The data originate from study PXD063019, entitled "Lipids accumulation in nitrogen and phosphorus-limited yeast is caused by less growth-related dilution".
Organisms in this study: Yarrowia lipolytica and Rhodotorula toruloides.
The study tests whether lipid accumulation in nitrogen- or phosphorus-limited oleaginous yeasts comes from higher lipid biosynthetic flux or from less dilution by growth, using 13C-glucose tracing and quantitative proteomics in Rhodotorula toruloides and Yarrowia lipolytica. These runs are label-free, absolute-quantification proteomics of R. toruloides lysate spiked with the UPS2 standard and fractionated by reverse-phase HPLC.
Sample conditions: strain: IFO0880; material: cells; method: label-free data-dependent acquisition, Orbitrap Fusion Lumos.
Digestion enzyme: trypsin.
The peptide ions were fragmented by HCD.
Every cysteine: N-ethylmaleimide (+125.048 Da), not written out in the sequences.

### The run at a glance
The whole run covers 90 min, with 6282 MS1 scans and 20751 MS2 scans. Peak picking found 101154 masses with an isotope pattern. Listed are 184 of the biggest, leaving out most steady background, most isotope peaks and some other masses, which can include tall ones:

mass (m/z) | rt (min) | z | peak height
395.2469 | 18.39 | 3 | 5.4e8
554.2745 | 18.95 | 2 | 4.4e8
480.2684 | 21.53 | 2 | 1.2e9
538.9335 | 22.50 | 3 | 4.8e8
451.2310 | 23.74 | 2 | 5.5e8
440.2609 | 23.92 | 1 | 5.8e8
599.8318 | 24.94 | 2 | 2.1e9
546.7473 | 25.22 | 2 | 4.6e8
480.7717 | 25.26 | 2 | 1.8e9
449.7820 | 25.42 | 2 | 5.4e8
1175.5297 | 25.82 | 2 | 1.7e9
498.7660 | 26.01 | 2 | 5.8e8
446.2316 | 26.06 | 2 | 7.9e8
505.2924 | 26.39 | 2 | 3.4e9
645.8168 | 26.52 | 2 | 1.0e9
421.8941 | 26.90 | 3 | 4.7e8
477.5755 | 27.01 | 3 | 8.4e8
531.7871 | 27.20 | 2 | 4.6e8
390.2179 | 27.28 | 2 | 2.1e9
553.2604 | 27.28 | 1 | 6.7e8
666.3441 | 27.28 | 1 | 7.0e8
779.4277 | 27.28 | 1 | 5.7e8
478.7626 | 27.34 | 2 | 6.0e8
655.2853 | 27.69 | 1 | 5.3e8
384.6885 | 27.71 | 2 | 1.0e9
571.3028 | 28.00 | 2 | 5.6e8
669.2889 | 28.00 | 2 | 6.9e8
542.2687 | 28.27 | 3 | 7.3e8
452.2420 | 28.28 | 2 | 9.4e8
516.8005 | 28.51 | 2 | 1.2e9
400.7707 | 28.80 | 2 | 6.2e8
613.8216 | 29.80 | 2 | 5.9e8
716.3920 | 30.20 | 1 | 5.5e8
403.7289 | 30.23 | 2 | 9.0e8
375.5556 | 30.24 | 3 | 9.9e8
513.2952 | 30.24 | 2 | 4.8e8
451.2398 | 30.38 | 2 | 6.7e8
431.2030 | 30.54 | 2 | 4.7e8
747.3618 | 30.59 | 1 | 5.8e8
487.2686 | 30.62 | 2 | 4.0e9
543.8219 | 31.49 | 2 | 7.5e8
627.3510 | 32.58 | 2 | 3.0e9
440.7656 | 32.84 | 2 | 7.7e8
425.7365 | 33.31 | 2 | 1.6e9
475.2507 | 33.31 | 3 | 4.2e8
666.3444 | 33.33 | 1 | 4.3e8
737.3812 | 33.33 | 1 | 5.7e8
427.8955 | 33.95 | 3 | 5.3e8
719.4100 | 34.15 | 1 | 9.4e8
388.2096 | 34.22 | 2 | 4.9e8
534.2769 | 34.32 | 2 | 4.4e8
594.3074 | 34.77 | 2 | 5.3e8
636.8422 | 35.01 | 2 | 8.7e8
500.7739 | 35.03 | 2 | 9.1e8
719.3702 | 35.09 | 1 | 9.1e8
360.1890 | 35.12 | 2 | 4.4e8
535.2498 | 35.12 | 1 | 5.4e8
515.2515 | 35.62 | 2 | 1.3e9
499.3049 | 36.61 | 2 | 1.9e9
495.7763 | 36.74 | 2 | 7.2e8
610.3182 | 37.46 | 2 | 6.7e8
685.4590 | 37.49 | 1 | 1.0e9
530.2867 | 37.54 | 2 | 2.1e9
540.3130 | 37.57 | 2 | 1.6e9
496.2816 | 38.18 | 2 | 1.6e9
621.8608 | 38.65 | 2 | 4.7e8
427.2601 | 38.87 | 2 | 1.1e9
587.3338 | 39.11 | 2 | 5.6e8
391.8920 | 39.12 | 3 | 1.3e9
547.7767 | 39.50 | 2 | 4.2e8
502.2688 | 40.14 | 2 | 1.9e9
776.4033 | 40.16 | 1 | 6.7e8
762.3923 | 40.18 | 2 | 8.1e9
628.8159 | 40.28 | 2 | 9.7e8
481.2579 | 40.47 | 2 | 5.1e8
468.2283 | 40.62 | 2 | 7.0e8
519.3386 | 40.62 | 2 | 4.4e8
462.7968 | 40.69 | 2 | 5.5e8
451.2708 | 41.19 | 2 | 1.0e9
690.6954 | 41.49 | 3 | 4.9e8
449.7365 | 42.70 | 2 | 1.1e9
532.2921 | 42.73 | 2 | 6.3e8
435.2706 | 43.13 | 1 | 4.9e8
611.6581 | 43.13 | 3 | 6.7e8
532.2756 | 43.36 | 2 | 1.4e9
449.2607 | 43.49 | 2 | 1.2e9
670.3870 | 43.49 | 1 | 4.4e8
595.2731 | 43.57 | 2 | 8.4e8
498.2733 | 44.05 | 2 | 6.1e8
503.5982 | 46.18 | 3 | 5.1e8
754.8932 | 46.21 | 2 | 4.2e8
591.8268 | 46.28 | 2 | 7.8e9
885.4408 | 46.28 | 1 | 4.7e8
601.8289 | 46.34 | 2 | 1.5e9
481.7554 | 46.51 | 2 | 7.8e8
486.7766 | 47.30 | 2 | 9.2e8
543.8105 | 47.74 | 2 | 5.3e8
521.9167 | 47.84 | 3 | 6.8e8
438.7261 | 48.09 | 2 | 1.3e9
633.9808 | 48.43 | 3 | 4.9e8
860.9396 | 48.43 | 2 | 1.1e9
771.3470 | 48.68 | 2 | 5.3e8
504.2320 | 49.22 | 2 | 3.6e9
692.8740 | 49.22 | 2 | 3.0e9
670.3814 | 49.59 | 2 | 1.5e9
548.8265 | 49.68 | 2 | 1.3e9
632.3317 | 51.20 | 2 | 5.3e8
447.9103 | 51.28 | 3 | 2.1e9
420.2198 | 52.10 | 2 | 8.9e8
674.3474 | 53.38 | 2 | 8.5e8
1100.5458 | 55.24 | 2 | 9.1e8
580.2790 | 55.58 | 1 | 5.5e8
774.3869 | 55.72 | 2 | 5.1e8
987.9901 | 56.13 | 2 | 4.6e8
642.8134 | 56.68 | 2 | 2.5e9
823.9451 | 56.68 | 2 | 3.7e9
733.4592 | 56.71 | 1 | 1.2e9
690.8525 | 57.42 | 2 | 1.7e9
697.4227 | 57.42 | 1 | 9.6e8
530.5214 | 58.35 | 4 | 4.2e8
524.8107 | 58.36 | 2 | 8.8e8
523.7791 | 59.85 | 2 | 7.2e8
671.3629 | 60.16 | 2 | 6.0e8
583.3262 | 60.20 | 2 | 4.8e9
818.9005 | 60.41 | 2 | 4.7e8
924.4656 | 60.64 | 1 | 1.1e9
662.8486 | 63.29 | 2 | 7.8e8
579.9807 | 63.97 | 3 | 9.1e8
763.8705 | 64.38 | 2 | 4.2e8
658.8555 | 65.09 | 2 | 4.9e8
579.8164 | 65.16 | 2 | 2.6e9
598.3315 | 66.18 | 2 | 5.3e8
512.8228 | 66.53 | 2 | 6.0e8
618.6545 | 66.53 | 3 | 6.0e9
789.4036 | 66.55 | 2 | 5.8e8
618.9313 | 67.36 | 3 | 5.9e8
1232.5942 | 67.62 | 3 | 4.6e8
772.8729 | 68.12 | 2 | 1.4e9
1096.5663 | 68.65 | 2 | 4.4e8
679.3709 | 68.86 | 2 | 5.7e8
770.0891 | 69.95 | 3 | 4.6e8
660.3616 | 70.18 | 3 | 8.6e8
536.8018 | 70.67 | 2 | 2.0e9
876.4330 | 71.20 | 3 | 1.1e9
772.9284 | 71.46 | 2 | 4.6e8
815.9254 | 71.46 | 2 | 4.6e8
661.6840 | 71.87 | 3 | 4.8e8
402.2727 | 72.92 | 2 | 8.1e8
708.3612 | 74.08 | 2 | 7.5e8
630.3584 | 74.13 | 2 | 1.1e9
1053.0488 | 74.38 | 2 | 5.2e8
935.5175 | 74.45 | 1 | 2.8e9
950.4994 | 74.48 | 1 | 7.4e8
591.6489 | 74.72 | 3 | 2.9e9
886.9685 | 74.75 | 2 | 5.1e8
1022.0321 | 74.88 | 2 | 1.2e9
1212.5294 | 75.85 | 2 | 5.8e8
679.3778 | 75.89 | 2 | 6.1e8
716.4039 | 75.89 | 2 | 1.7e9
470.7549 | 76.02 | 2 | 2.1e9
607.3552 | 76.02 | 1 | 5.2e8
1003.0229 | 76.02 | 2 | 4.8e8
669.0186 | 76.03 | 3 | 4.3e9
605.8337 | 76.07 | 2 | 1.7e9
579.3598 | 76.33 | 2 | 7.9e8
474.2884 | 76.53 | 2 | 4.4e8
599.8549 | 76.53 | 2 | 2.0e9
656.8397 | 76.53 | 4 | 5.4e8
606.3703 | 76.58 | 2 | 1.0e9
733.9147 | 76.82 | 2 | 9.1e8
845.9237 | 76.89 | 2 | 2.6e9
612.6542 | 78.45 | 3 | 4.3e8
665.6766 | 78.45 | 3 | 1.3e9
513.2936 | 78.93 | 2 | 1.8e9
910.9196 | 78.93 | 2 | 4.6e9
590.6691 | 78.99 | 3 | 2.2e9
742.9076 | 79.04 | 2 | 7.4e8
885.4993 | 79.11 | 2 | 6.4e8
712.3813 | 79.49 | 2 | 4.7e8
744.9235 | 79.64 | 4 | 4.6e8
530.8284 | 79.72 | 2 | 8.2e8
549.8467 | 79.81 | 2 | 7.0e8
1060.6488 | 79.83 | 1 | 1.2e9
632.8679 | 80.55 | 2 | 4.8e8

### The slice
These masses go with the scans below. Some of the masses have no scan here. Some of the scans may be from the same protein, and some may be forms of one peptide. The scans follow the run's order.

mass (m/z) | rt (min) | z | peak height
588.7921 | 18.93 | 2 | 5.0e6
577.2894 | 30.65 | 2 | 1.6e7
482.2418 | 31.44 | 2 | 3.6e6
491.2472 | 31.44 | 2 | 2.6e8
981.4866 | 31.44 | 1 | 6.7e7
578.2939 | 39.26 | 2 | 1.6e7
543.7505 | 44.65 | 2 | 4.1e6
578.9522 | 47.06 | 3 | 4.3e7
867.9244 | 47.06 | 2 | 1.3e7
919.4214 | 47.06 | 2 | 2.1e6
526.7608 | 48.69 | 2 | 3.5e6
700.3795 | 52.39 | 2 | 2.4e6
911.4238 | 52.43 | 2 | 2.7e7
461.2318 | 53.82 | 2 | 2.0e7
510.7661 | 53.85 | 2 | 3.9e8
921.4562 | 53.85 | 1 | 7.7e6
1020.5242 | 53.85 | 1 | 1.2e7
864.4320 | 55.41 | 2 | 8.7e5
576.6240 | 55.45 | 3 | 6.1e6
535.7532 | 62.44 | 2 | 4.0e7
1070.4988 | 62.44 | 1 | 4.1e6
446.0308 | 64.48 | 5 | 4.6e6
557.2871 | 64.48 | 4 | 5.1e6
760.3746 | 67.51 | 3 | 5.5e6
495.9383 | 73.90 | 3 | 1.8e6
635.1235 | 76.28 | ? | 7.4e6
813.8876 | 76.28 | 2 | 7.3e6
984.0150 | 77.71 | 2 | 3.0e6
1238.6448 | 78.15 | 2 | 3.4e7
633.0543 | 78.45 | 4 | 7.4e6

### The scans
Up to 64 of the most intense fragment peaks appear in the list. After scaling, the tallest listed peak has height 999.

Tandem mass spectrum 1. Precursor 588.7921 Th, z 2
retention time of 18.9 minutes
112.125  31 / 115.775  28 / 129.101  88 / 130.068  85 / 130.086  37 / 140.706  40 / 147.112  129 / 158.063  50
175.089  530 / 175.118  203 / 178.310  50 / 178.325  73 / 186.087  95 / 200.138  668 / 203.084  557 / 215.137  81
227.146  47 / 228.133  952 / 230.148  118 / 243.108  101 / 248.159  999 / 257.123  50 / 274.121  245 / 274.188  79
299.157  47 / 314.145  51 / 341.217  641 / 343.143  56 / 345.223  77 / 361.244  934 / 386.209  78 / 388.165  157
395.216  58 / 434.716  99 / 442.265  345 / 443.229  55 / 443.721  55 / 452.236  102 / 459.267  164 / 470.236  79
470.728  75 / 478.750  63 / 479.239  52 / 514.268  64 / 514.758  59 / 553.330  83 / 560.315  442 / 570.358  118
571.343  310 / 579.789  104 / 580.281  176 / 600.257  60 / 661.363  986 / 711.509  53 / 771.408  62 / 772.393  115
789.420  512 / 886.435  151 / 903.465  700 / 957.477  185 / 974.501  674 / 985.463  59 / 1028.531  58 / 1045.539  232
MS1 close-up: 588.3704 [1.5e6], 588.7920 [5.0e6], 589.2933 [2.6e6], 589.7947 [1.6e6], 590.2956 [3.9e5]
Labelled peaks: 661.363 (y6); 903.465 (y8); 974.501 (y9); 203.084 (b2); 175.089 (a2); 789.420 (y7); 560.315 (y5); 274.121 (b3); 1045.539 (y10); 175.118 (y1); 957.477 (y9-NH3); 580.281 (prec-NH3^2); 459.267 (y4); 388.165 (b4); 886.435 (y8-NH3); 772.393 (y7-NH3); 579.789 (prec-H2O^2); 452.236 (y8^2); 243.108 (int. NQ); 186.087 (int. AN); 274.188 (y2); 386.209 (y7-H2O^2); 345.223 (y3); 514.268 (y10-H2O^2); 478.750 (y9-H2O^2); 771.408 (y7-H2O); 514.758 (y10-NH3^2); 395.216 (y7^2); 443.721 (y8-NH3^2); 443.229 (y8-H2O^2); 479.239 (y9-NH3^2); 314.145 (int. ANQ); 257.123 (int. AAN)
Potential peptides:
- MAANQTTNAVR (confidence 99%)
Protein: Kinetochore protein NDC80 (FGENESH: predicted gene_3.484, A0A0K3CC27)

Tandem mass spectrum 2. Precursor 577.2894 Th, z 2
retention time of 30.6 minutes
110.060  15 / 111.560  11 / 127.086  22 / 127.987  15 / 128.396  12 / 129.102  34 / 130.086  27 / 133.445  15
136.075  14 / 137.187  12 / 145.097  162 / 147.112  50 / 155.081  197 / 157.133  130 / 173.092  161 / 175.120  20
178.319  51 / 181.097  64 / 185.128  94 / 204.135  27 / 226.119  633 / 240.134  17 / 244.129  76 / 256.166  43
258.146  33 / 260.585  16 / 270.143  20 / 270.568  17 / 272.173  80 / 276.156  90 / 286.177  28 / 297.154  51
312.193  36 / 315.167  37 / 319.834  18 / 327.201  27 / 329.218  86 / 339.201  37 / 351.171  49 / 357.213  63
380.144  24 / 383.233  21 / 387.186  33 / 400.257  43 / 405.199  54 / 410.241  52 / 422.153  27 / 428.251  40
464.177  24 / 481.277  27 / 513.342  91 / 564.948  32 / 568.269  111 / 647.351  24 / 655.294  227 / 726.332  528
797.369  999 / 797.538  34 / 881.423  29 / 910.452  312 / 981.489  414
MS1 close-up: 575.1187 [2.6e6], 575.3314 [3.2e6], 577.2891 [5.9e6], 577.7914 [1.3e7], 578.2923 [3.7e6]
Labelled peaks: 797.369 (y7); 226.119 (b3-H2O); 726.332 (y6); 981.489 (y9); 910.452 (y8); 655.294 (y5); 155.081 (b2-H2O); 145.097 (a2); 173.092 (b2); 157.133 (int. AL-CO); 185.128 (int. AL); 276.156 (y2); 329.218 (a4); 244.129 (b3); 357.213 (b4); 405.199 (y3); 410.241 (b5-H2O); 147.112 (y1); 400.257 (a5); 256.166 (int. ALA); 428.251 (b5); 339.201 (b4-H2O); 129.102 (y1-H2O); 387.186 (y3-H2O); 258.146 (y2-H2O); 286.177 (int. TAL); 481.277 (b6-H2O); 422.153 (int. YEE); 130.086 (y1-NH3); 327.201 (int. ALAA); 380.144 (int. SYE); 136.075 (imm(Y))
Potential peptides:
- ATALAASYEEK (confidence 99%)
Protein: Kinetochore protein NDC80 (FGENESH: predicted gene_3.484, A0A0K3CC27)

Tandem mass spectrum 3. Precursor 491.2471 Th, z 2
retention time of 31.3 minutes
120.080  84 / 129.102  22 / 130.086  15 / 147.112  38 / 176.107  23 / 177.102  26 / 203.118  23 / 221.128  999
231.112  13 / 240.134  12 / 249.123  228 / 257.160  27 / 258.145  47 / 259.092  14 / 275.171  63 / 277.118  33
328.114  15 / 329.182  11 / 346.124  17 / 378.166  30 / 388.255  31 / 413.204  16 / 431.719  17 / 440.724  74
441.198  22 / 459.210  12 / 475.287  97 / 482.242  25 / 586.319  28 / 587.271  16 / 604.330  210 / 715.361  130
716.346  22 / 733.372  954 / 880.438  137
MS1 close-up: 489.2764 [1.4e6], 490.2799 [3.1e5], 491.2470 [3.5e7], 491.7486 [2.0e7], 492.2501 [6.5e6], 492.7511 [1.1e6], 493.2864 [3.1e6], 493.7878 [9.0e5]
Labelled peaks: 221.128 (a2); 733.372 (y6); 249.123 (b2); 604.330 (y5); 880.438 (y7); 715.361 (y6-H2O); 475.287 (y4); 120.080 (imm(F)); 440.724 (y7^2); 275.171 (y2); 258.145 (y2-NH3); 147.112 (y1); 277.118 (int. FE); 388.255 (y3); 378.166 (b3); 586.319 (y5-H2O); 257.160 (y2-H2O); 482.242 (prec-H2O^2); 716.346 (y6-NH3); 129.102 (y1-H2O); 346.124 (int. EES); 431.719 (y7-H2O^2); 328.114 (int. EES-H2O); 130.086 (y1-NH3); 259.092 (int. EE); 231.112 (b2-H2O); 459.210 (int. EESL); 329.182 (int. SLQ)
Potential peptides:
- TFEESLQK (confidence 99%)
Protein: Ammonium-dependent carbamoyl phosphate synthetase (RHTO0S_01e12508g, A0A061AEN9)

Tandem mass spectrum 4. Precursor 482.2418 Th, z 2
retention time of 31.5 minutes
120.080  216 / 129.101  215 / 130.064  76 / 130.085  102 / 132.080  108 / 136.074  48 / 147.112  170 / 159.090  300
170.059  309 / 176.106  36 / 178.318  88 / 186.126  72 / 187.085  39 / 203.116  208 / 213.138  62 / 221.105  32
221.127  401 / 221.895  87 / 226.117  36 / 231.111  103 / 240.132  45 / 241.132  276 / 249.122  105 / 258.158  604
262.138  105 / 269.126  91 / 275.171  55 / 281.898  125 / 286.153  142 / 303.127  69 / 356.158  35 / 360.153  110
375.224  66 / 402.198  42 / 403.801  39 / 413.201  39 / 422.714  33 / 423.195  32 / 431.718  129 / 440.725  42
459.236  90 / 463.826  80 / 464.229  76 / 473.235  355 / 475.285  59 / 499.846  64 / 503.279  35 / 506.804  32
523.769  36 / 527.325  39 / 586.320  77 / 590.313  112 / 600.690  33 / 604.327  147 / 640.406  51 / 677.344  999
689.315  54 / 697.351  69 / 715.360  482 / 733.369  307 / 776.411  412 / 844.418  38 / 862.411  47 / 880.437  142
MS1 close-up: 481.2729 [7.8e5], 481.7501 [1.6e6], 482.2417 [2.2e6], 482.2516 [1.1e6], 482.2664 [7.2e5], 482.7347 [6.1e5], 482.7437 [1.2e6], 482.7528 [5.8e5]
Relative to scan 3, the neutral mass is about 18.01 Da lighter. The peaks in common include that scan's b2, y1, y2, y4 and y5. Shifted by that mass, divided by the ion's charge: that scan's b3 to 360.153, y6 to 715.360, y7^2 to 431.718.
Labelled peaks: 715.360 (y6); 221.127 (a2); 473.235 (prec-H2O^2); 120.080 (imm(F)); 129.101 (y1-H2O); 147.112 (y1); 604.327 (y5); 431.718 (y7^2); 360.153 (b3); 249.122 (b2); 231.111 (b2-H2O); 130.085 (y1-NH3); 586.320 (y5-H2O); 697.351 (y6-H2O); 475.285 (y4); 275.171 (y2); 689.315 (b6); 844.418 (y7-H2O); 422.714 (y7-H2O^2)
Potential peptides:
- TFE(-18.01)ESLQK (confidence 75%)
- T(-18.01)FEESLQK (confidence 10%)
The fragments leave the site open.
Protein: Ammonium-dependent carbamoyl phosphate synthetase (RHTO0S_01e12508g, A0A061AEN9)

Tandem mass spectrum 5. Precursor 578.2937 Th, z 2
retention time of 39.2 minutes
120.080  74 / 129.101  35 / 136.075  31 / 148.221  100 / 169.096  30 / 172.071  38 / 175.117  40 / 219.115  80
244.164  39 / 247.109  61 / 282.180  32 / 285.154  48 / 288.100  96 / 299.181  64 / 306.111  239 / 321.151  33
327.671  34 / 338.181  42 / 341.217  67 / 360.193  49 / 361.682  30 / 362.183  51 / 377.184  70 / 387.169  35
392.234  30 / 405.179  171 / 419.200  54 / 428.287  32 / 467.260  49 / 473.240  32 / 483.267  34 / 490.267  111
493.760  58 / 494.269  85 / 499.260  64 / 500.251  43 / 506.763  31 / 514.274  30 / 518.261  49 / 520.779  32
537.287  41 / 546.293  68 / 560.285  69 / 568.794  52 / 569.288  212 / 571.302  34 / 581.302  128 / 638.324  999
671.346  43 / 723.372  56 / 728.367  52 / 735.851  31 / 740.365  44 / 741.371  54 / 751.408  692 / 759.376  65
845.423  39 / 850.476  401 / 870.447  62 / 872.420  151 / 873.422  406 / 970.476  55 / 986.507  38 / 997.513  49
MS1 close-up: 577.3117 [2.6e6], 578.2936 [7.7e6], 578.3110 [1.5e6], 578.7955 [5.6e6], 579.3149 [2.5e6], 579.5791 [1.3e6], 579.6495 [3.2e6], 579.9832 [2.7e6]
Labelled peaks: 638.324 (y6); 751.408 (y7); 850.476 (y8); 306.111 (b3); 569.288 (prec-H2O^2); 405.179 (b4); 581.302 (y5); 490.267 (a5); 288.100 (b3-H2O); 494.269 (y4); 219.115 (int. M(+15.99)V-CO); 377.184 (a4); 546.293 (prec-CH4SO^2); 499.260 (y9^2); 247.109 (int. M(+15.99)V); 360.193 (int. M(+15.99)VL); 467.260 (y9-CH4SO^2); 997.513 (y9); 518.261 (b5); 500.251 (b5-H2O); 338.181 (y2); 175.117 (y1); 387.169 (b4-H2O); 321.151 (y2-NH3); 136.075 (imm(Y))
Potential peptides:
- GTM(+15.99)VLGSGVYR (confidence 99%)
Protein: Ammonium-dependent carbamoyl phosphate synthetase (RHTO0S_01e12508g, A0A061AEN9)

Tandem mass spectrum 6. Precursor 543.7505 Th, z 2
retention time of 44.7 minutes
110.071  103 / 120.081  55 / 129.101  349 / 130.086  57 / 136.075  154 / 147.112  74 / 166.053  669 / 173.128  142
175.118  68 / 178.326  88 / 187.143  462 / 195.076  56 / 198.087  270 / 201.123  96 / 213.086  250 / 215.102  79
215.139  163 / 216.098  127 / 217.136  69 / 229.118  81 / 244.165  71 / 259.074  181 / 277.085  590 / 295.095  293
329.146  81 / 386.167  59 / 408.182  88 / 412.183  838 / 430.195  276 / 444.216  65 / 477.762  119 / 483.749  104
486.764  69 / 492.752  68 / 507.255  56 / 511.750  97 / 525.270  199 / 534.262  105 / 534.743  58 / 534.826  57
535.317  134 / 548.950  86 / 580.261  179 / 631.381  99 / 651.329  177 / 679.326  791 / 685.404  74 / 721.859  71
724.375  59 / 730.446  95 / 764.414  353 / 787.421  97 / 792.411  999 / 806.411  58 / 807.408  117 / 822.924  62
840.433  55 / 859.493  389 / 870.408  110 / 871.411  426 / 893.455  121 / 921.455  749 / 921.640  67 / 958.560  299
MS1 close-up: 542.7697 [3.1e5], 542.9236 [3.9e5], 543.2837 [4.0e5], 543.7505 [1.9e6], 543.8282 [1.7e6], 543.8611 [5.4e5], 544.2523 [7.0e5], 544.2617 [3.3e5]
Labelled peaks: 792.411 (b6); 679.326 (b5); 921.455 (b7); 166.053 (y1); 277.085 (y2-H2O); 764.414 (a6); 295.095 (y2); 580.261 (b4); 651.329 (a5); 136.075 (imm(Y)); 893.455 (a7); 408.182 (y3); 534.743 (prec-H2O^2); 507.255 (y4)
Potential peptides:
- REYMVIEM(+15.99) (confidence 95%)
Protein: Ammonium-dependent carbamoyl phosphate synthetase (RHTO0S_01e12508g, A0A061AEN9)

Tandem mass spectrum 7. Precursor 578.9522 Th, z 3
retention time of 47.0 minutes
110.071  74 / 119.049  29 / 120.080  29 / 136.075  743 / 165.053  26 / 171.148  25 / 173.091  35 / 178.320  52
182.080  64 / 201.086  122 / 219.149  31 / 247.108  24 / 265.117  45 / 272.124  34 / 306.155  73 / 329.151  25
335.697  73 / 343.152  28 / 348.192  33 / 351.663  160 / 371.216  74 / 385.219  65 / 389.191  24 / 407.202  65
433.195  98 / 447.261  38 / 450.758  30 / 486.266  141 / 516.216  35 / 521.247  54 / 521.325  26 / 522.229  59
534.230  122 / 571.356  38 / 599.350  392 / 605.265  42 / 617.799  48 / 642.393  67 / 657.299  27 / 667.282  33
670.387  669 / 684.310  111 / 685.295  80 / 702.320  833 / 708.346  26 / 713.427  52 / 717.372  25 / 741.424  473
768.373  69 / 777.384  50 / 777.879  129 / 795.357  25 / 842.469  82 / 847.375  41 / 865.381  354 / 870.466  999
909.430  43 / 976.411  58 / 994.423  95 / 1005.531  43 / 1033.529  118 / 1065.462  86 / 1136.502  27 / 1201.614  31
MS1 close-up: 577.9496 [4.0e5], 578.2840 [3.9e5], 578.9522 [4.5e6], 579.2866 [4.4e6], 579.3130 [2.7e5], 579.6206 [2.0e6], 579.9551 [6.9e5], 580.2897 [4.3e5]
Labelled peaks: 870.466 (b8); 702.320 (y6); 136.075 (imm(Y)); 670.387 (b6); 741.424 (b7); 599.350 (b5); 865.381 (y7); 351.663 (y6^2); 486.266 (b4); 534.230 (y4); 201.086 (int. AE); 1033.529 (b9); 684.310 (y6-H2O); 433.195 (y7^2); 994.423 (y8); 1065.462 (y9); 842.469 (a8); 685.295 (y6-NH3); 371.216 (b7^2); 110.071 (imm(H)); 306.155 (int. PAH); 335.697 (b6^2); 642.393 (a6); 385.219 (b3); 407.202 (int. PAHT); 182.080 (y1); 976.411 (y8-H2O); 521.247 (int. PAHTN); 713.427 (a7); 777.384 (b14^2); 1005.531 (a9); 605.265 (y5); 847.375 (y7-H2O); 571.356 (a5); 516.216 (y4-H2O); 173.091 (int. AE-CO); 272.124 (int. AAE); 1201.614 (b11); 343.152 (y6-NH3^2); 1136.502 (y10)
Potential peptides:
- RIDTLAAEYPAHTNY (confidence 99%)
Protein: Ammonium-dependent carbamoyl phosphate synthetase (RHTO0S_01e12508g, A0A061AEN9)

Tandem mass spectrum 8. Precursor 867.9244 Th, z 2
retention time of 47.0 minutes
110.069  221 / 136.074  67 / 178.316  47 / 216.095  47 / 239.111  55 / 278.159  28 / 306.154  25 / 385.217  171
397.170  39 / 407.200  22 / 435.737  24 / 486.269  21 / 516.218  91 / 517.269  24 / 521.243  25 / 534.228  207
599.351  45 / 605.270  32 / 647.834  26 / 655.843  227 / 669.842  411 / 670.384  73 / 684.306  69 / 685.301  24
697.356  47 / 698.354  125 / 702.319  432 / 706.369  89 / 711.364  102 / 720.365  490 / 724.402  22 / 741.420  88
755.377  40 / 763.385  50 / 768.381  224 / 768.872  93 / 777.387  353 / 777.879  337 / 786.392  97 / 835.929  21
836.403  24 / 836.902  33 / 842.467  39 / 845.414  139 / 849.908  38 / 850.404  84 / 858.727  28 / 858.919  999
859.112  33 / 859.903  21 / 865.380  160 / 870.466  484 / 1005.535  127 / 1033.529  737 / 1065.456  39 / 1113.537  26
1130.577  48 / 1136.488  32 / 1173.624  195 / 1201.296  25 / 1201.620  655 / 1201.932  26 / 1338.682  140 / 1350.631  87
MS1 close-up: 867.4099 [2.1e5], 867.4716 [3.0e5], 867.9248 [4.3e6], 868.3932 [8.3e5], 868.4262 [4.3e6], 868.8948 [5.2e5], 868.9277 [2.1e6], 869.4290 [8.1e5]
Same neutral mass as scan 7, at another charge and at about the same time. Recurring here: that scan's b11, b14^2, y4, y5, y6, y7, y9 and y10.
Labelled peaks: 858.919 (prec-H2O^2); 1033.529 (b9); 1201.620 (b11); 720.365 (b13^2); 870.466 (b8); 702.319 (y6); 669.842 (b12^2); 777.387 (b14^2); 768.381 (b14-H2O^2); 110.069 (imm(H)); 534.228 (y4); 1173.624 (a11); 385.217 (b3); 865.380 (y7); 1338.682 (b12); 1005.535 (a9); 711.364 (b13-H2O^2); 768.872 (b14-NH3^2); 516.218 (y4-H2O); 741.420 (b7); 1350.631 (y12); 670.384 (b6); 684.306 (y6-H2O); 136.074 (imm(Y)); 239.111 (int. HT); 1130.577 (b10); 216.095 (int. TN); 599.351 (b5); 842.467 (a8); 397.170 (y3); 1065.456 (y9); 605.270 (y5); 1136.488 (y10); 521.243 (int. PAHTN); 306.154 (int. PAH); 517.269 (b9^2); 435.737 (b8^2); 685.301 (y6-NH3); 724.402 (b7-NH3); 407.200 (int. PAHT); 486.269 (b4)
Potential peptides:
- RIDTLAAEYPAHTNY (confidence 99%)
Protein: Ammonium-dependent carbamoyl phosphate synthetase (RHTO0S_01e12508g, A0A061AEN9)

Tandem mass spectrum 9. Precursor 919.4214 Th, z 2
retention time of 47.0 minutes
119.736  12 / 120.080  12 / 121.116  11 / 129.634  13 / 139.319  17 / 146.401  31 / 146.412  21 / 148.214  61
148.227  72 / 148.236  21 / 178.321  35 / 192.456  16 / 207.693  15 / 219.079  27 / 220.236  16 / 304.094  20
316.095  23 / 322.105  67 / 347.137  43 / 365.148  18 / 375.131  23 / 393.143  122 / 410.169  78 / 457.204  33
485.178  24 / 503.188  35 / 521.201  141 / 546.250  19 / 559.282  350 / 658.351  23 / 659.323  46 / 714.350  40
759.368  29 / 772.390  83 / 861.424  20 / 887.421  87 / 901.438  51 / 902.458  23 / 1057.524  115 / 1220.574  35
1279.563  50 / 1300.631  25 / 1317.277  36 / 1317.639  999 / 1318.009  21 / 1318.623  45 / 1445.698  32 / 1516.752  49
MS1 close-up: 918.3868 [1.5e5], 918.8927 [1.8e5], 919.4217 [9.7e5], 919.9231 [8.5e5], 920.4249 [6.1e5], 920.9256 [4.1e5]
Labelled peaks: 1317.639 (y12); 559.282 (y5); 521.201 (b5); 393.143 (b4); 1057.524 (y10); 887.421 (y8); 772.390 (y7); 322.105 (b3); 1279.563 (b12); 659.323 (y12^2); 347.137 (int. M(+15.99)AQ); 714.350 (y13-H2O^2); 503.188 (b5-H2O); 457.204 (b5-CH4SO); 1445.698 (y13); 219.079 (int. M(+15.99)A); 375.131 (b4-H2O); 658.351 (y6); 304.094 (b3-H2O); 365.148 (a4)
Potential peptides:
- SSM(+15.99)AQPYGLDNVPGTER (confidence 99%)
Protein: Kinetochore protein NDC80 (FGENESH: predicted gene_3.484, A0A0K3CC27)

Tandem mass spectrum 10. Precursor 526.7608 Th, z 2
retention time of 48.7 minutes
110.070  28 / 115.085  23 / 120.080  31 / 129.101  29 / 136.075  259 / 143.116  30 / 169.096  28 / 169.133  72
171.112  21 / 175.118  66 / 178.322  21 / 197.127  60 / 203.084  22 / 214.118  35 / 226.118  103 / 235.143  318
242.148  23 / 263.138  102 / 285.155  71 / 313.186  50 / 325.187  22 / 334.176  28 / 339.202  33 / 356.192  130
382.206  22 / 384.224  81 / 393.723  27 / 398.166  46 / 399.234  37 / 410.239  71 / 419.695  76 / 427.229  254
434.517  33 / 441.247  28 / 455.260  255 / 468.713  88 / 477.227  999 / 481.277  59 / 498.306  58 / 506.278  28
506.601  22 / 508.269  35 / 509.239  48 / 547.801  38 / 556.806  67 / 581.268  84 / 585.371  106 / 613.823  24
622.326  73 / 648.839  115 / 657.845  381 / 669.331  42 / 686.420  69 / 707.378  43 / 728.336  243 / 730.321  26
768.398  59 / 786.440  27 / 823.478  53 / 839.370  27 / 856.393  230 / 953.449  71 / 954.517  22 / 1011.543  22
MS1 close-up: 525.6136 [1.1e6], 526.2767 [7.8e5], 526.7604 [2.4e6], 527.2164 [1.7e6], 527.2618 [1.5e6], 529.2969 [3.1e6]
Labelled peaks: 477.227 (y7^2); 728.336 (y5); 856.393 (y6); 468.713 (y7-NH3^2); 581.268 (y4); 419.695 (y6-H2O^2); 169.133 (a2); 953.449 (y7); 175.118 (y1); 197.127 (b2); 120.080 (imm(F)); 839.370 (y6-NH3); 325.187 (b3)
Potential peptides:
- VPQFSW(+31.99)TR (confidence 85%)
Protein: Ammonium-dependent carbamoyl phosphate synthetase (RHTO0S_01e12508g, A0A061AEN9)

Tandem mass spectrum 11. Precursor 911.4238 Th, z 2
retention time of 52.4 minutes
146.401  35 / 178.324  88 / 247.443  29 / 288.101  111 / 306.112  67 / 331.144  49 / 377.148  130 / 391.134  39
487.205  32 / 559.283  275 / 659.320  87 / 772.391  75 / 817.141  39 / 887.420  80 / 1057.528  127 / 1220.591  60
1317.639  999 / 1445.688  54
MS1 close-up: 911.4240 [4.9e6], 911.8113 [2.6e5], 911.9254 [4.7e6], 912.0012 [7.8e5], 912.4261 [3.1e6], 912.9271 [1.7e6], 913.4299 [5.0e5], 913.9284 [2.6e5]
Against scan 9, this peptide measures about 16.00 Da lighter. The peaks in common include scan 9's y5, y7, y8, y10, y12, y12^2 and y13. Shifted by that mass: that scan's b3 to 306.112, b4 to 377.148.
Labelled peaks: 1317.639 (y12); 559.283 (y5); 377.148 (b4); 1057.528 (y10); 288.101 (b3-H2O); 659.320 (y12^2); 887.420 (y8); 772.391 (y7); 306.112 (b3); 1220.591 (y11); 1445.688 (y13); 331.144 (int. MAQ)
Potential peptides:
- SSMAQPYGLDNVPGTER (confidence 99%)
Protein: Kinetochore protein NDC80 (FGENESH: predicted gene_3.484, A0A0K3CC27)

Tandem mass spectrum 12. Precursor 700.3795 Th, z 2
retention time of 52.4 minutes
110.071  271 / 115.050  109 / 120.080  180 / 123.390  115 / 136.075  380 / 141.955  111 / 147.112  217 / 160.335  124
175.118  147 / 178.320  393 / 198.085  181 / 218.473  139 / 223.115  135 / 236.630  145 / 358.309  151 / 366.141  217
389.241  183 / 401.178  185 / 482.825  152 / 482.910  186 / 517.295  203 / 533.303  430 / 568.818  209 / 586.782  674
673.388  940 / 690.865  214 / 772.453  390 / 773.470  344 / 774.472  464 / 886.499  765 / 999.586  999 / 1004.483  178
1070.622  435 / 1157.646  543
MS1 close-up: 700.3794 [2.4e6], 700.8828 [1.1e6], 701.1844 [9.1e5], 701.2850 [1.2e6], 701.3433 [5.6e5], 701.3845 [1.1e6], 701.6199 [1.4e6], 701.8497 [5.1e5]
Labelled peaks: 999.586 (y9); 673.388 (y6); 886.499 (y8); 1157.646 (y11); 1070.622 (y10); 772.453 (y7); 147.112 (y1); 517.295 (y4); 401.178 (b5); 389.241 (y3); 115.050 (b2)
Potential peptides:
- GGQSALNVGVQLEK (confidence 99%)
Protein: Ammonium-dependent carbamoyl phosphate synthetase (RHTO0S_01e12508g, A0A061AEN9)

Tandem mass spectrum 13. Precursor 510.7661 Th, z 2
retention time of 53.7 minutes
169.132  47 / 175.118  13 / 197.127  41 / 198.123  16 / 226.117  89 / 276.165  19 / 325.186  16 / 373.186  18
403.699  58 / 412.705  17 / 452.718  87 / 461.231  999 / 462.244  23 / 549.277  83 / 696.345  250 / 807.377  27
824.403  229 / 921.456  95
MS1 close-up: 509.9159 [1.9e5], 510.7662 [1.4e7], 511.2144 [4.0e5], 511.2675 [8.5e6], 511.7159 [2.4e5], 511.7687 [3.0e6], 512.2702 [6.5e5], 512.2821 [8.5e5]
Relative to scan 10, the neutral mass is about 31.99 Da lighter. The peaks in common include scan 10's b2, b3 and y1. Moved by the same mass, divided by the ion's charge: scan 10's y4 to 549.277, y5 to 696.345, y6 to 824.403, y7 to 921.456, y7^2 to 461.231.
Labelled peaks: 461.231 (y7^2); 696.345 (y5); 824.403 (y6); 921.456 (y7); 226.117 (int. PQ); 452.718 (y7-NH3^2); 549.277 (y4); 403.699 (y6-H2O^2); 169.132 (a2); 197.127 (b2); 807.377 (y6-NH3); 462.244 (y3); 276.165 (y2); 373.186 (int. PQF); 412.705 (y6^2); 325.186 (b3); 198.123 (int. PQ-CO); 175.118 (y1)
Potential peptides:
- VPQFSWTR (confidence 99%)
Protein: Ammonium-dependent carbamoyl phosphate synthetase (RHTO0S_01e12508g, A0A061AEN9)

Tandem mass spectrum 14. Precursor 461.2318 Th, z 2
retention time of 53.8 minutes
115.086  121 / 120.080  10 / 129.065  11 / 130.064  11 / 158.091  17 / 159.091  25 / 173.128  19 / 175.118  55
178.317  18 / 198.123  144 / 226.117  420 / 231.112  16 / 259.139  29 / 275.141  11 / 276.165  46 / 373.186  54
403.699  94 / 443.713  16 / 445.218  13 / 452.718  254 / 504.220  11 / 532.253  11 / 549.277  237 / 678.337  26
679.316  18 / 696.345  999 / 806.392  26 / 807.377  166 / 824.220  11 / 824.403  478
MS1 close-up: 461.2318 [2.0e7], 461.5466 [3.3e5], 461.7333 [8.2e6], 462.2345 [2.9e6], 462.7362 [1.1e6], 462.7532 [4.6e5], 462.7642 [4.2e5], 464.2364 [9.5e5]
Against scan 13, this peptide measures about 99.07 Da lighter. Shared peaks include that scan's y1, y2, y4, y5 and y6. Shifted by that mass: scan 13's b3 to 226.117 (b2 here).
Labelled peaks: 696.345 (y5); 824.403 (y6); 226.117 (b2); 452.718 (prec-NH3^2); 549.277 (y4); 807.377 (y6-NH3); 198.123 (a2); 403.699 (y6-H2O^2); 175.118 (y1); 373.186 (b3); 276.165 (y2); 259.139 (y2-NH3); 806.392 (y6-H2O); 678.337 (y5-H2O); 159.091 (imm(W)); 679.316 (y5-NH3); 158.091 (y1-NH3); 445.218 (y3-NH3); 532.253 (y4-NH3); 275.141 (y4^2); 120.080 (imm(F))
Potential peptides:
- PQFSWTR (confidence 99%)
Protein: Ammonium-dependent carbamoyl phosphate synthetase (RHTO0S_01e12508g, A0A061AEN9)

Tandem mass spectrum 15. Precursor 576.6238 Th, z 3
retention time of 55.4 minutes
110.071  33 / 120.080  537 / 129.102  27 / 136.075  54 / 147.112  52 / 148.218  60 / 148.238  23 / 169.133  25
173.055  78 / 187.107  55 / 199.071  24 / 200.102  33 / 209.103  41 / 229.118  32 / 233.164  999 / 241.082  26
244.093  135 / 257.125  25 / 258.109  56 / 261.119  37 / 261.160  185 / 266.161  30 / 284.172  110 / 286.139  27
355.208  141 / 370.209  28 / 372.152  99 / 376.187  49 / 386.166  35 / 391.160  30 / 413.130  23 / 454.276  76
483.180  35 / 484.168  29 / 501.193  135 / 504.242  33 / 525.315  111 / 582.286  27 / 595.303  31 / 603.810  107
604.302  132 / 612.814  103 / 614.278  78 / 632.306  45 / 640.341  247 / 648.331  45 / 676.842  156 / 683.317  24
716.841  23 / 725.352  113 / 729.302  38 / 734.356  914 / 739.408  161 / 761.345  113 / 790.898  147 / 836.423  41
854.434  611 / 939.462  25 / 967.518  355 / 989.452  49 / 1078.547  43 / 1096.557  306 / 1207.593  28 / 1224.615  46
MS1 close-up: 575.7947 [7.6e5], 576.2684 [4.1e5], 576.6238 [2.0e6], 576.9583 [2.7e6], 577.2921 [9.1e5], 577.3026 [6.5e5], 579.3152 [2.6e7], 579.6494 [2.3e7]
Labelled peaks: 233.164 (a2); 734.356 (y14^2); 854.434 (y8); 120.080 (imm(F)); 967.518 (y9); 1096.557 (y10); 640.341 (y6); 261.160 (b2); 739.408 (y7); 676.842 (y13^2); 790.898 (y15^2); 355.208 (y3); 244.093 (int. DGA); 604.302 (y11-NH3^2); 761.345 (b7); 725.352 (y14-H2O^2); 525.315 (y5); 284.172 (y2); 603.810 (y11-H2O^2); 612.814 (y11^2); 372.152 (int. DGAQ); 173.055 (int. DG); 454.276 (y4); 258.109 (int. QE); 147.112 (y1); 989.452 (b9); 376.187 (b3); 1224.615 (y11); 648.331 (y12^2); 632.306 (b6); 1078.547 (y10-H2O); 209.103 (int. AH); 836.423 (y8-H2O); 386.166 (int. GAQE); 110.071 (imm(H)); 504.242 (b5); 200.102 (int. AQ); 229.118 (int. ID); 266.161 (y2-H2O); 1207.593 (y11-NH3); 370.209 (y7^2); 286.139 (int. IDG); 129.102 (y1-H2O); 257.125 (int. GAQ)
Potential peptides:
- FIDGAQEIDVDAVAHK (confidence 99%)
Protein: Ammonium-dependent carbamoyl phosphate synthetase (RHTO0S_01e12508g, A0A061AEN9)

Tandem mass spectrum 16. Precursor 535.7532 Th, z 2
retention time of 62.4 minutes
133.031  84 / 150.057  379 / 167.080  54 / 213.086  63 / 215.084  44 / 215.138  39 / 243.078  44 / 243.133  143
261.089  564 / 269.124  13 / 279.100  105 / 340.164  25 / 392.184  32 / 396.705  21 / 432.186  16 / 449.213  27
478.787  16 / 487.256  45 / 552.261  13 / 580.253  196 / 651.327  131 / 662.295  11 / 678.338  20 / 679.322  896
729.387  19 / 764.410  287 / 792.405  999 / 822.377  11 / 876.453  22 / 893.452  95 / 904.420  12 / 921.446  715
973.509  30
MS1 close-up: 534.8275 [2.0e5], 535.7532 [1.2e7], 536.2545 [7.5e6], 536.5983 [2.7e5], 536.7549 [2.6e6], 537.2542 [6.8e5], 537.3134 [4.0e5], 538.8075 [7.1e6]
Against scan 6, this peptide measures about 15.99 Da lighter. The peaks in common include scan 6's b4, b5, b6 and b7. Moved by the same mass: scan 6's y1 to 150.057, y2 to 279.100, y3 to 392.184.
Labelled peaks: 792.405 (b6); 679.322 (b5); 921.446 (b7); 261.089 (y2-H2O); 150.057 (y1); 764.410 (a6); 580.253 (b4); 243.133 (int. IE); 651.327 (a5); 279.100 (y2); 893.452 (a7); 215.138 (int. IE-CO); 392.184 (y3); 449.213 (b3); 340.164 (b5^2); 396.705 (b6^2); 432.186 (b3-NH3); 552.261 (a4); 269.124 (b2-NH3); 904.420 (b7-NH3); 662.295 (b5-NH3)
Potential peptides:
- REYMVIEM (confidence 99%)
Protein: Ammonium-dependent carbamoyl phosphate synthetase (RHTO0S_01e12508g, A0A061AEN9)

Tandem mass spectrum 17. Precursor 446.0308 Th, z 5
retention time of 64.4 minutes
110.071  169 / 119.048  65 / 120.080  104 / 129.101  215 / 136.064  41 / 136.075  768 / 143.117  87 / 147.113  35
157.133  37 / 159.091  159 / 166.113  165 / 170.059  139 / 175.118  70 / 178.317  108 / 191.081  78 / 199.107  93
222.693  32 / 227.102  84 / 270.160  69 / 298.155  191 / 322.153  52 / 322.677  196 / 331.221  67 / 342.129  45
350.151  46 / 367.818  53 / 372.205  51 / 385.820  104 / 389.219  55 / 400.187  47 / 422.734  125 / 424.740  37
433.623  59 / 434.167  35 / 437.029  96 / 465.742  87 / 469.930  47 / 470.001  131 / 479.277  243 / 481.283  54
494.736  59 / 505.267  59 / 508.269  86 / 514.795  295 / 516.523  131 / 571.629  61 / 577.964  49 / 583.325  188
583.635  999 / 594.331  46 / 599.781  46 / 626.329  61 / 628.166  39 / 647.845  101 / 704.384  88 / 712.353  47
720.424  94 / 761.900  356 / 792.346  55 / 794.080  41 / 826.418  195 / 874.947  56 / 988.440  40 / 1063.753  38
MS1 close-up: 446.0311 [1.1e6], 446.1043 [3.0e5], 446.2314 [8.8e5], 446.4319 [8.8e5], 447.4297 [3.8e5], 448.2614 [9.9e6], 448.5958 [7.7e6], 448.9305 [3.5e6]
Labelled peaks: 583.635 (y15^3); 136.075 (imm(Y)); 761.900 (y13^2); 514.795 (y9^2); 479.277 (y8^2); 322.677 (y5^2); 826.418 (y14^2); 583.325 (y10^2); 110.071 (imm(H)); 166.113 (y2^2); 159.091 (imm(W)); 422.734 (y7^2); 647.845 (y11^2); 199.107 (int. PT); 704.384 (y12^2); 508.269 (y13^3); 227.102 (int. PE); 175.118 (y1); 331.221 (y2); 626.329 (y16^3); 874.947 (y15^2); 389.219 (y10^3); 322.153 (a2); 400.187 (b9^3); 469.930 (y12^3); 350.151 (b2); 599.781 (b9^2); 342.129 (int. PED)
Potential peptides:
- YWKPEDLEHALTVPTDRR (confidence 99%)
Protein: Ammonium-dependent carbamoyl phosphate synthetase (RHTO0S_01e12508g, A0A061AEN9)

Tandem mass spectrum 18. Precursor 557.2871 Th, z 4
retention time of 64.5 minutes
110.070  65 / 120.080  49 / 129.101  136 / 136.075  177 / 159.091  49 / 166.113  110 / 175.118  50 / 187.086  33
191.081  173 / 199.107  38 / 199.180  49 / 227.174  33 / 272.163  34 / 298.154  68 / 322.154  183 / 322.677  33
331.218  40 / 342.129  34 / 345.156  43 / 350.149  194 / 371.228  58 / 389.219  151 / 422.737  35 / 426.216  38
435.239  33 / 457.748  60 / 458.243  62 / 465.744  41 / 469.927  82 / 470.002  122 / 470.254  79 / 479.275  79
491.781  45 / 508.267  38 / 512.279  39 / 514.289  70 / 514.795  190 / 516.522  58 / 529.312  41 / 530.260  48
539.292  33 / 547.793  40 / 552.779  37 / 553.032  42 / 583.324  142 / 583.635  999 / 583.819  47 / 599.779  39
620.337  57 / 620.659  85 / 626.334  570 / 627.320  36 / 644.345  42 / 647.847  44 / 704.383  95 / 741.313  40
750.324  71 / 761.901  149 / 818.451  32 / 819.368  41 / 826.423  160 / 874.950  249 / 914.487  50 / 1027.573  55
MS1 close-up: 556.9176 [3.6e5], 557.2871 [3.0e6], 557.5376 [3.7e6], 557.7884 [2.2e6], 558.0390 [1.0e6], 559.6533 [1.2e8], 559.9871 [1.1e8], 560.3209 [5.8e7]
The same neutral mass as scan 17, at another charge and at about the same time. The peaks in common include scan 17's y12^2, y12^3, y13^2, y13^3, y14^2, y15^2, y15^3 and y16^3.
Labelled peaks: 583.635 (y15^3); 626.334 (y16^3); 874.950 (y15^2); 350.149 (b2); 514.795 (y9^2); 322.154 (a2); 136.075 (imm(Y)); 826.423 (y14^2); 389.219 (y10^3); 761.901 (y13^2); 583.324 (y10^2); 470.002 (y16^4); 166.113 (y2^2); 704.383 (y12^2); 469.927 (y12^3); 479.275 (y8^2); 470.254 (y16^4+i); 110.070 (imm(H)); 516.522 (y17^4); 175.118 (y1); 159.091 (imm(W)); 647.847 (y11^2); 644.345 (y5); 553.032 (prec-NH3^4); 819.368 (b6); 331.218 (y2); 599.779 (b9^2); 199.107 (int. PT); 508.267 (y13^3); 552.779 (prec-H2O^4); 627.320 (y5-NH3); 422.737 (y7^2); 342.129 (int. PED); 322.677 (y5^2)
Potential peptides:
- YWKPEDLEHALTVPTDRR (confidence 99%)
Protein: Ammonium-dependent carbamoyl phosphate synthetase (RHTO0S_01e12508g, A0A061AEN9)

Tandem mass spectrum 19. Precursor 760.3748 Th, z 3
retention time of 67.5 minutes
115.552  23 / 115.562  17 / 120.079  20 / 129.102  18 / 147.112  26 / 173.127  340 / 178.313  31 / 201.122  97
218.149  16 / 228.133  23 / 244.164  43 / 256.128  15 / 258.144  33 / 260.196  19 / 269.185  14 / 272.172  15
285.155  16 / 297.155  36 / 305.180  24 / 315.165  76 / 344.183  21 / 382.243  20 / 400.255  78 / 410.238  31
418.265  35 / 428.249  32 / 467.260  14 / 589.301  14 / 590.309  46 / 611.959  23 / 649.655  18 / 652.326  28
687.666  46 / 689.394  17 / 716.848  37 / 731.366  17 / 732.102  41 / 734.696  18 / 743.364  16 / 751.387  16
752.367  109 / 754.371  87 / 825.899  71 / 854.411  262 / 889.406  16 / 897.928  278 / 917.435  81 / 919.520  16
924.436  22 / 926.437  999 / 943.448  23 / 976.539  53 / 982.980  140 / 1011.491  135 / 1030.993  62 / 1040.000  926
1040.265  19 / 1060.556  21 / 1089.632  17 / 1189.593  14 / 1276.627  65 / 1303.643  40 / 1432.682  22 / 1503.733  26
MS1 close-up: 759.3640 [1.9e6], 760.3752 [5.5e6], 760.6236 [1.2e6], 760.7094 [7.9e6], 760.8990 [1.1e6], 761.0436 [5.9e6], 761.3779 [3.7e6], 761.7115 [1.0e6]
Labelled peaks: 926.437 (y17^2); 1040.000 (y20^2); 173.127 (a2); 897.928 (y16^2); 854.411 (y15^2); 982.980 (y18^2); 1011.491 (y19^2); 752.367 (y13^2); 201.122 (b2); 754.371 (prec-H2O^3); 917.435 (y17-H2O^2); 400.255 (y4-H2O); 315.165 (b4); 825.899 (y14^2); 1030.993 (y20-H2O^2); 1303.643 (y11); 716.848 (y12^2); 297.155 (b4-H2O); 418.265 (y4); 258.144 (b3); 428.249 (b5); 410.238 (b5-H2O); 652.326 (y11^2); 147.112 (y1); 1503.733 (y13); 305.180 (y3); 228.133 (int. LGG); 1432.682 (y12); 1060.556 (y9); 120.079 (imm(F)); 129.102 (y1-H2O); 731.366 (y21^3); 689.394 (y6); 218.149 (y2); 285.155 (int. GGLG); 889.406 (y16-NH3^2); 743.364 (y13-H2O^2); 467.260 (b6-H2O); 1189.593 (y10)
Potential peptides:
- SLGGLGSGFAENEEELRDLSAK (confidence 99%)
Protein: Ammonium-dependent carbamoyl phosphate synthetase (RHTO0S_01e12508g, A0A061AEN9)

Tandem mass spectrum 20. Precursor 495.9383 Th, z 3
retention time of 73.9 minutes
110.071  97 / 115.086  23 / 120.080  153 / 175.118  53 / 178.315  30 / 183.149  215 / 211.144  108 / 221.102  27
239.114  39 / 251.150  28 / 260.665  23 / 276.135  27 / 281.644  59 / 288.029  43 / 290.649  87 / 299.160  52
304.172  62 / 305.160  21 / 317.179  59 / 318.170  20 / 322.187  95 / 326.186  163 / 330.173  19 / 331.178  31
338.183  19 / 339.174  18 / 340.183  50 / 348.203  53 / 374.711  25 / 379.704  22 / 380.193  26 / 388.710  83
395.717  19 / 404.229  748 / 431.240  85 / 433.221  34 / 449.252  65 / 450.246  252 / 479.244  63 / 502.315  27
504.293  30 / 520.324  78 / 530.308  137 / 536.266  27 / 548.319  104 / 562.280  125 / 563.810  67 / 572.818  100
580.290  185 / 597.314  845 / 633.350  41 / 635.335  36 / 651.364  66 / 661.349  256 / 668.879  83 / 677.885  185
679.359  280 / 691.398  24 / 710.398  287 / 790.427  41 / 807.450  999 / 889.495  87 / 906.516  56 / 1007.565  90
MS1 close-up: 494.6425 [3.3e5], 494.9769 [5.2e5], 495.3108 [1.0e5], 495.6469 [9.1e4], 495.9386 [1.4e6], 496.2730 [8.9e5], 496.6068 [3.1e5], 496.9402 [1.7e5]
Labelled peaks: 807.450 (y6); 597.314 (y4); 404.229 (y6^2); 710.398 (y5); 679.359 (b6); 661.349 (b6-H2O); 450.246 (y3); 183.149 (int. PL-CO); 580.290 (b5); 677.885 (y11^2); 120.080 (imm(F)); 562.280 (b5-H2O); 211.144 (int. PL); 548.319 (int. PLHTV); 572.818 (y9^2); 110.071 (imm(H)); 322.187 (y2); 1007.565 (y8); 889.495 (b8); 290.649 (b5^2); 668.879 (y11-H2O^2); 388.710 (b7^2); 563.810 (y9-H2O^2); 651.364 (a6); 449.252 (int. PLHT); 479.244 (b4); 281.644 (b5-H2O^2); 906.516 (y7); 175.118 (y1); 348.203 (int. PLH); 299.160 (y4^2); 340.183 (b6^2); 790.427 (y6-NH3); 239.114 (int. HT); 433.221 (y3-NH3); 331.178 (b6-H2O^2); 251.150 (int. LH); 221.102 (int. HT-H2O); 276.135 (int. FQ); 379.704 (b7-H2O^2); 305.160 (y2-NH3); 395.717 (y6-NH3^2); 338.183 (int. HTV)
Potential peptides:
- MPLHTVPLFQFR (confidence 99%)
Protein: Proteophosphoglycan ppg4 (FGENESH: predicted gene_1.680, A0A0K3C593)

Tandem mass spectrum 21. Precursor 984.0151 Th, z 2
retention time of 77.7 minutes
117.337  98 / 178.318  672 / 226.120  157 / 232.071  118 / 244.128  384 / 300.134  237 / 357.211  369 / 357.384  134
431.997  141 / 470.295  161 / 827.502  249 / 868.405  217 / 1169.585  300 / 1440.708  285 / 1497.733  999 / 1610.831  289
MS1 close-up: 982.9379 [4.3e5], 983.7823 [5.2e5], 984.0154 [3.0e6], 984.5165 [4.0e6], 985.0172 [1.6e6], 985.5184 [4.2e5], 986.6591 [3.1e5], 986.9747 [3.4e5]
Labelled peaks: 1497.733 (y14); 244.128 (b3); 357.211 (b4); 1169.585 (y10); 1610.831 (y15); 1440.708 (y13); 827.502 (y8); 470.295 (b5); 226.120 (b3-H2O)
Potential peptides:
- SGVLLGGDVNCPQLATVAK (confidence 90%)
Protein: Ammonium-dependent carbamoyl phosphate synthetase (RHTO0S_01e12508g, A0A061AEN9)

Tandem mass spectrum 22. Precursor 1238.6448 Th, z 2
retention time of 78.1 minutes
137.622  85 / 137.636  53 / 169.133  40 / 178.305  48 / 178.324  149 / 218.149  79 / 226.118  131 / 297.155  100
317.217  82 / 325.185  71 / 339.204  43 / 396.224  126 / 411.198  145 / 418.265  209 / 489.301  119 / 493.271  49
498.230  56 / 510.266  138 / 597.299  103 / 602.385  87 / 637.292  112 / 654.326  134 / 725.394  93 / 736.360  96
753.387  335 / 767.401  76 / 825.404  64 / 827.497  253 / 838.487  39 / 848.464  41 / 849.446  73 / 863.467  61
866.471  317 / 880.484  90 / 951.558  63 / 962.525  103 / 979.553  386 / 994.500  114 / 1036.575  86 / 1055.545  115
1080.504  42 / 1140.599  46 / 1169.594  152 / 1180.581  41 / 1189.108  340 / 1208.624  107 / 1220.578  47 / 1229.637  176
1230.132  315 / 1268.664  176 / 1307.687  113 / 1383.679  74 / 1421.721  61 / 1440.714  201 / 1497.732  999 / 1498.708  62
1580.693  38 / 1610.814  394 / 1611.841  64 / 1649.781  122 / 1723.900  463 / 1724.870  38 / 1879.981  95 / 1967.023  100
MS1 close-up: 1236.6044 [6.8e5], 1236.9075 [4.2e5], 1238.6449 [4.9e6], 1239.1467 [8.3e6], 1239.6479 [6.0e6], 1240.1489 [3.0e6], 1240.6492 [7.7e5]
Relative to scan 21, this peptide measures about 509.26 Da heavier. Shared peaks include that scan's y8, y10, y13, y14 and y15. Moved by the same mass: that scan's b3 to 753.387 (b8 here), b4 to 866.471 (b9 here), b5 to 979.553 (b10 here).
Labelled peaks: 1497.732 (y14); 1723.900 (y16); 1610.814 (y15); 979.553 (b10); 1189.108 (y23^2); 753.387 (b8); 866.471 (b9); 1230.132 (prec-NH3^2); 827.497 (y8); 418.265 (y4); 1440.714 (y13); 1268.664 (y11); 1229.637 (prec-H2O^2); 1169.594 (y10); 411.198 (int. PQAN); 510.266 (b5); 226.118 (int. PQ); 396.224 (b4); 1649.781 (b16); 489.301 (y5); 1055.545 (y9); 1307.687 (b14); 637.292 (b7-NH3); 1208.624 (b13); 962.525 (b10-NH3); 597.299 (b6); 297.155 (int. PQA); 1967.023 (y19); 736.360 (b8-NH3); 1879.981 (y18); 725.394 (a8); 602.385 (y6); 1036.575 (b11); 317.217 (y3); 218.149 (y2); 1383.679 (y12); 849.446 (b9-NH3); 325.185 (b3); 951.558 (a10); 1421.721 (b15); 498.230 (int. PQANS); 339.204 (int. PQL); 848.464 (b9-H2O); 169.133 (a2)
Potential peptides:
- VPQANSGVLLGGDVNCPQLATVAK (confidence 99%)
Protein: Ammonium-dependent carbamoyl phosphate synthetase (RHTO0S_01e12508g, A0A061AEN9)

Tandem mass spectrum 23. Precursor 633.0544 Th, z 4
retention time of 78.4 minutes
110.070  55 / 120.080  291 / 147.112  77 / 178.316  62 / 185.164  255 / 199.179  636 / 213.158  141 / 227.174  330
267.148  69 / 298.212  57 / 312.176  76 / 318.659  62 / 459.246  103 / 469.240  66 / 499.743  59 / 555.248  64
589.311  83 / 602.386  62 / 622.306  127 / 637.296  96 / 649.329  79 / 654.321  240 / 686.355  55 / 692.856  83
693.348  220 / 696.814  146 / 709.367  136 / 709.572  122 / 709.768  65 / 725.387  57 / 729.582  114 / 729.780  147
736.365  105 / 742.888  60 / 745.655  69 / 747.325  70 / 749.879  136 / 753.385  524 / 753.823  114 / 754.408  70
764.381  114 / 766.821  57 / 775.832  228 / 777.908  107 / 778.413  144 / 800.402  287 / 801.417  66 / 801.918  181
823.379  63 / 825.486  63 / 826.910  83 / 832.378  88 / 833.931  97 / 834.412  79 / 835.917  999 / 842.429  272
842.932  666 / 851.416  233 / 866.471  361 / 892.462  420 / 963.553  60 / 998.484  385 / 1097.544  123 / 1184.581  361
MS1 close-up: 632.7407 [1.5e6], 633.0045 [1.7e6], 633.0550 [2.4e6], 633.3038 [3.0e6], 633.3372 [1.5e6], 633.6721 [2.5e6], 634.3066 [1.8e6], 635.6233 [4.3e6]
Labelled peaks: 753.385 (b8); 866.471 (b9); 654.321 (b7); 775.832 (y14^2); 736.365 (b8-NH3); 637.296 (b7-NH3); 832.378 (y15^2); 147.112 (y1); 747.325 (y13^2); 823.379 (y15-H2O^2); 602.386 (y6); 766.821 (y14-H2O^2)
Potential peptides:
- VPQANSGVLLGGDVNCPQLATVAK and an iron(III) ion in place of three protons (+52.911 Da), position not fixed by the fragments (confidence 40%)
Protein: Ammonium-dependent carbamoyl phosphate synthetase (RHTO0S_01e12508g, A0A061AEN9), if the peptide is right

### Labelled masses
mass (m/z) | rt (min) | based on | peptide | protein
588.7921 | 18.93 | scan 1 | MAANQTTNAVR | Kinetochore protein NDC80 (A0A0K3CC27)
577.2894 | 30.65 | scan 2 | ATALAASYEEK | Kinetochore protein NDC80 (A0A0K3CC27)
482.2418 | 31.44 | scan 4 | TFE(-18.01)ESLQK (site uncertain) | Ammonium-dependent carbamoyl phosphate synthetase (A0A061AEN9)
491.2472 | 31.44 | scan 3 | TFEESLQK | Ammonium-dependent carbamoyl phosphate synthetase (A0A061AEN9)
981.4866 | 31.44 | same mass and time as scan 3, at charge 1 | TFEESLQK | Ammonium-dependent carbamoyl phosphate synthetase (A0A061AEN9)
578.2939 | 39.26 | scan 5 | GTM(+15.99)VLGSGVYR | Ammonium-dependent carbamoyl phosphate synthetase (A0A061AEN9)
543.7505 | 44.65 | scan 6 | REYMVIEM(+15.99) | Ammonium-dependent carbamoyl phosphate synthetase (A0A061AEN9)
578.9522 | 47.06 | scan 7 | RIDTLAAEYPAHTNY | Ammonium-dependent carbamoyl phosphate synthetase (A0A061AEN9)
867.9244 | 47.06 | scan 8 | RIDTLAAEYPAHTNY | Ammonium-dependent carbamoyl phosphate synthetase (A0A061AEN9)
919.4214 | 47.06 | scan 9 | SSM(+15.99)AQPYGLDNVPGTER | Kinetochore protein NDC80 (A0A0K3CC27)
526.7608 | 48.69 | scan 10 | VPQFSW(+31.99)TR | Ammonium-dependent carbamoyl phosphate synthetase (A0A061AEN9)
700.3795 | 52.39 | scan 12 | GGQSALNVGVQLEK | Ammonium-dependent carbamoyl phosphate synthetase (A0A061AEN9)
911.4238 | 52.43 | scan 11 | SSMAQPYGLDNVPGTER | Kinetochore protein NDC80 (A0A0K3CC27)
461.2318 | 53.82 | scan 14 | PQFSWTR | Ammonium-dependent carbamoyl phosphate synthetase (A0A061AEN9)
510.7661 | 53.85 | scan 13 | VPQFSWTR | Ammonium-dependent carbamoyl phosphate synthetase (A0A061AEN9)
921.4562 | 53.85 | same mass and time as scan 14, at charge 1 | PQFSWTR | Ammonium-dependent carbamoyl phosphate synthetase (A0A061AEN9)
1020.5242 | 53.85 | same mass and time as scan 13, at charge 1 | VPQFSWTR | Ammonium-dependent carbamoyl phosphate synthetase (A0A061AEN9)
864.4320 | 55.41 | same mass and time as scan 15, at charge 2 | FIDGAQEIDVDAVAHK | Ammonium-dependent carbamoyl phosphate synthetase (A0A061AEN9)
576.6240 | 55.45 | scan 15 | FIDGAQEIDVDAVAHK | Ammonium-dependent carbamoyl phosphate synthetase (A0A061AEN9)
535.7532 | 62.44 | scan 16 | REYMVIEM | Ammonium-dependent carbamoyl phosphate synthetase (A0A061AEN9)
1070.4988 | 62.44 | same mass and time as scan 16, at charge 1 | REYMVIEM | Ammonium-dependent carbamoyl phosphate synthetase (A0A061AEN9)
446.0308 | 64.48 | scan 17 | YWKPEDLEHALTVPTDRR | Ammonium-dependent carbamoyl phosphate synthetase (A0A061AEN9)
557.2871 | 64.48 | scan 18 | YWKPEDLEHALTVPTDRR | Ammonium-dependent carbamoyl phosphate synthetase (A0A061AEN9)
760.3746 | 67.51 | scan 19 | SLGGLGSGFAENEEELRDLSAK | Ammonium-dependent carbamoyl phosphate synthetase (A0A061AEN9)
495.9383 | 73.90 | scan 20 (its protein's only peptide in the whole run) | MPLHTVPLFQFR | Proteophosphoglycan ppg4 (A0A0K3C593) (rests on one peptide)
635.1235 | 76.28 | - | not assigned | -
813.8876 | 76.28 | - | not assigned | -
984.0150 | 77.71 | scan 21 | SGVLLGGDVNCPQLATVAK | Ammonium-dependent carbamoyl phosphate synthetase (A0A061AEN9)
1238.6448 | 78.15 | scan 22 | VPQANSGVLLGGDVNCPQLATVAK | Ammonium-dependent carbamoyl phosphate synthetase (A0A061AEN9)
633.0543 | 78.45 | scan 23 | VPQANSGVLLGGDVNCPQLATVAK plus an iron(III) ion in place of three protons (+52.911 Da), site not determined (only a guess) | Ammonium-dependent carbamoyl phosphate synthetase (A0A061AEN9), if the peptide is right

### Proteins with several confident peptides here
- Scans 1, 2, 9 and 11: 3 peptides of Kinetochore protein NDC80 (FGENESH: predicted gene_3.484, A0A0K3CC27). These scans cover residues 133-149, 529-539 and 686-696 of its 739 residues.
- Scans 3, 4, 5, 6, 7, 8, 10, 12, 13, 14, 15, 16, 17, 18, 19, 21 and 22: 12 peptides of Ammonium-dependent carbamoyl phosphate synthetase (RHTO0S_01e12508g, A0A061AEN9). These scans cover residues 175-188, 257-278, 374-381, 470-477, 492-509, 610-624, 642-652, 836-851, 978-985 and 1026-1049 of its 1180 residues. Scan 23 may belong here too.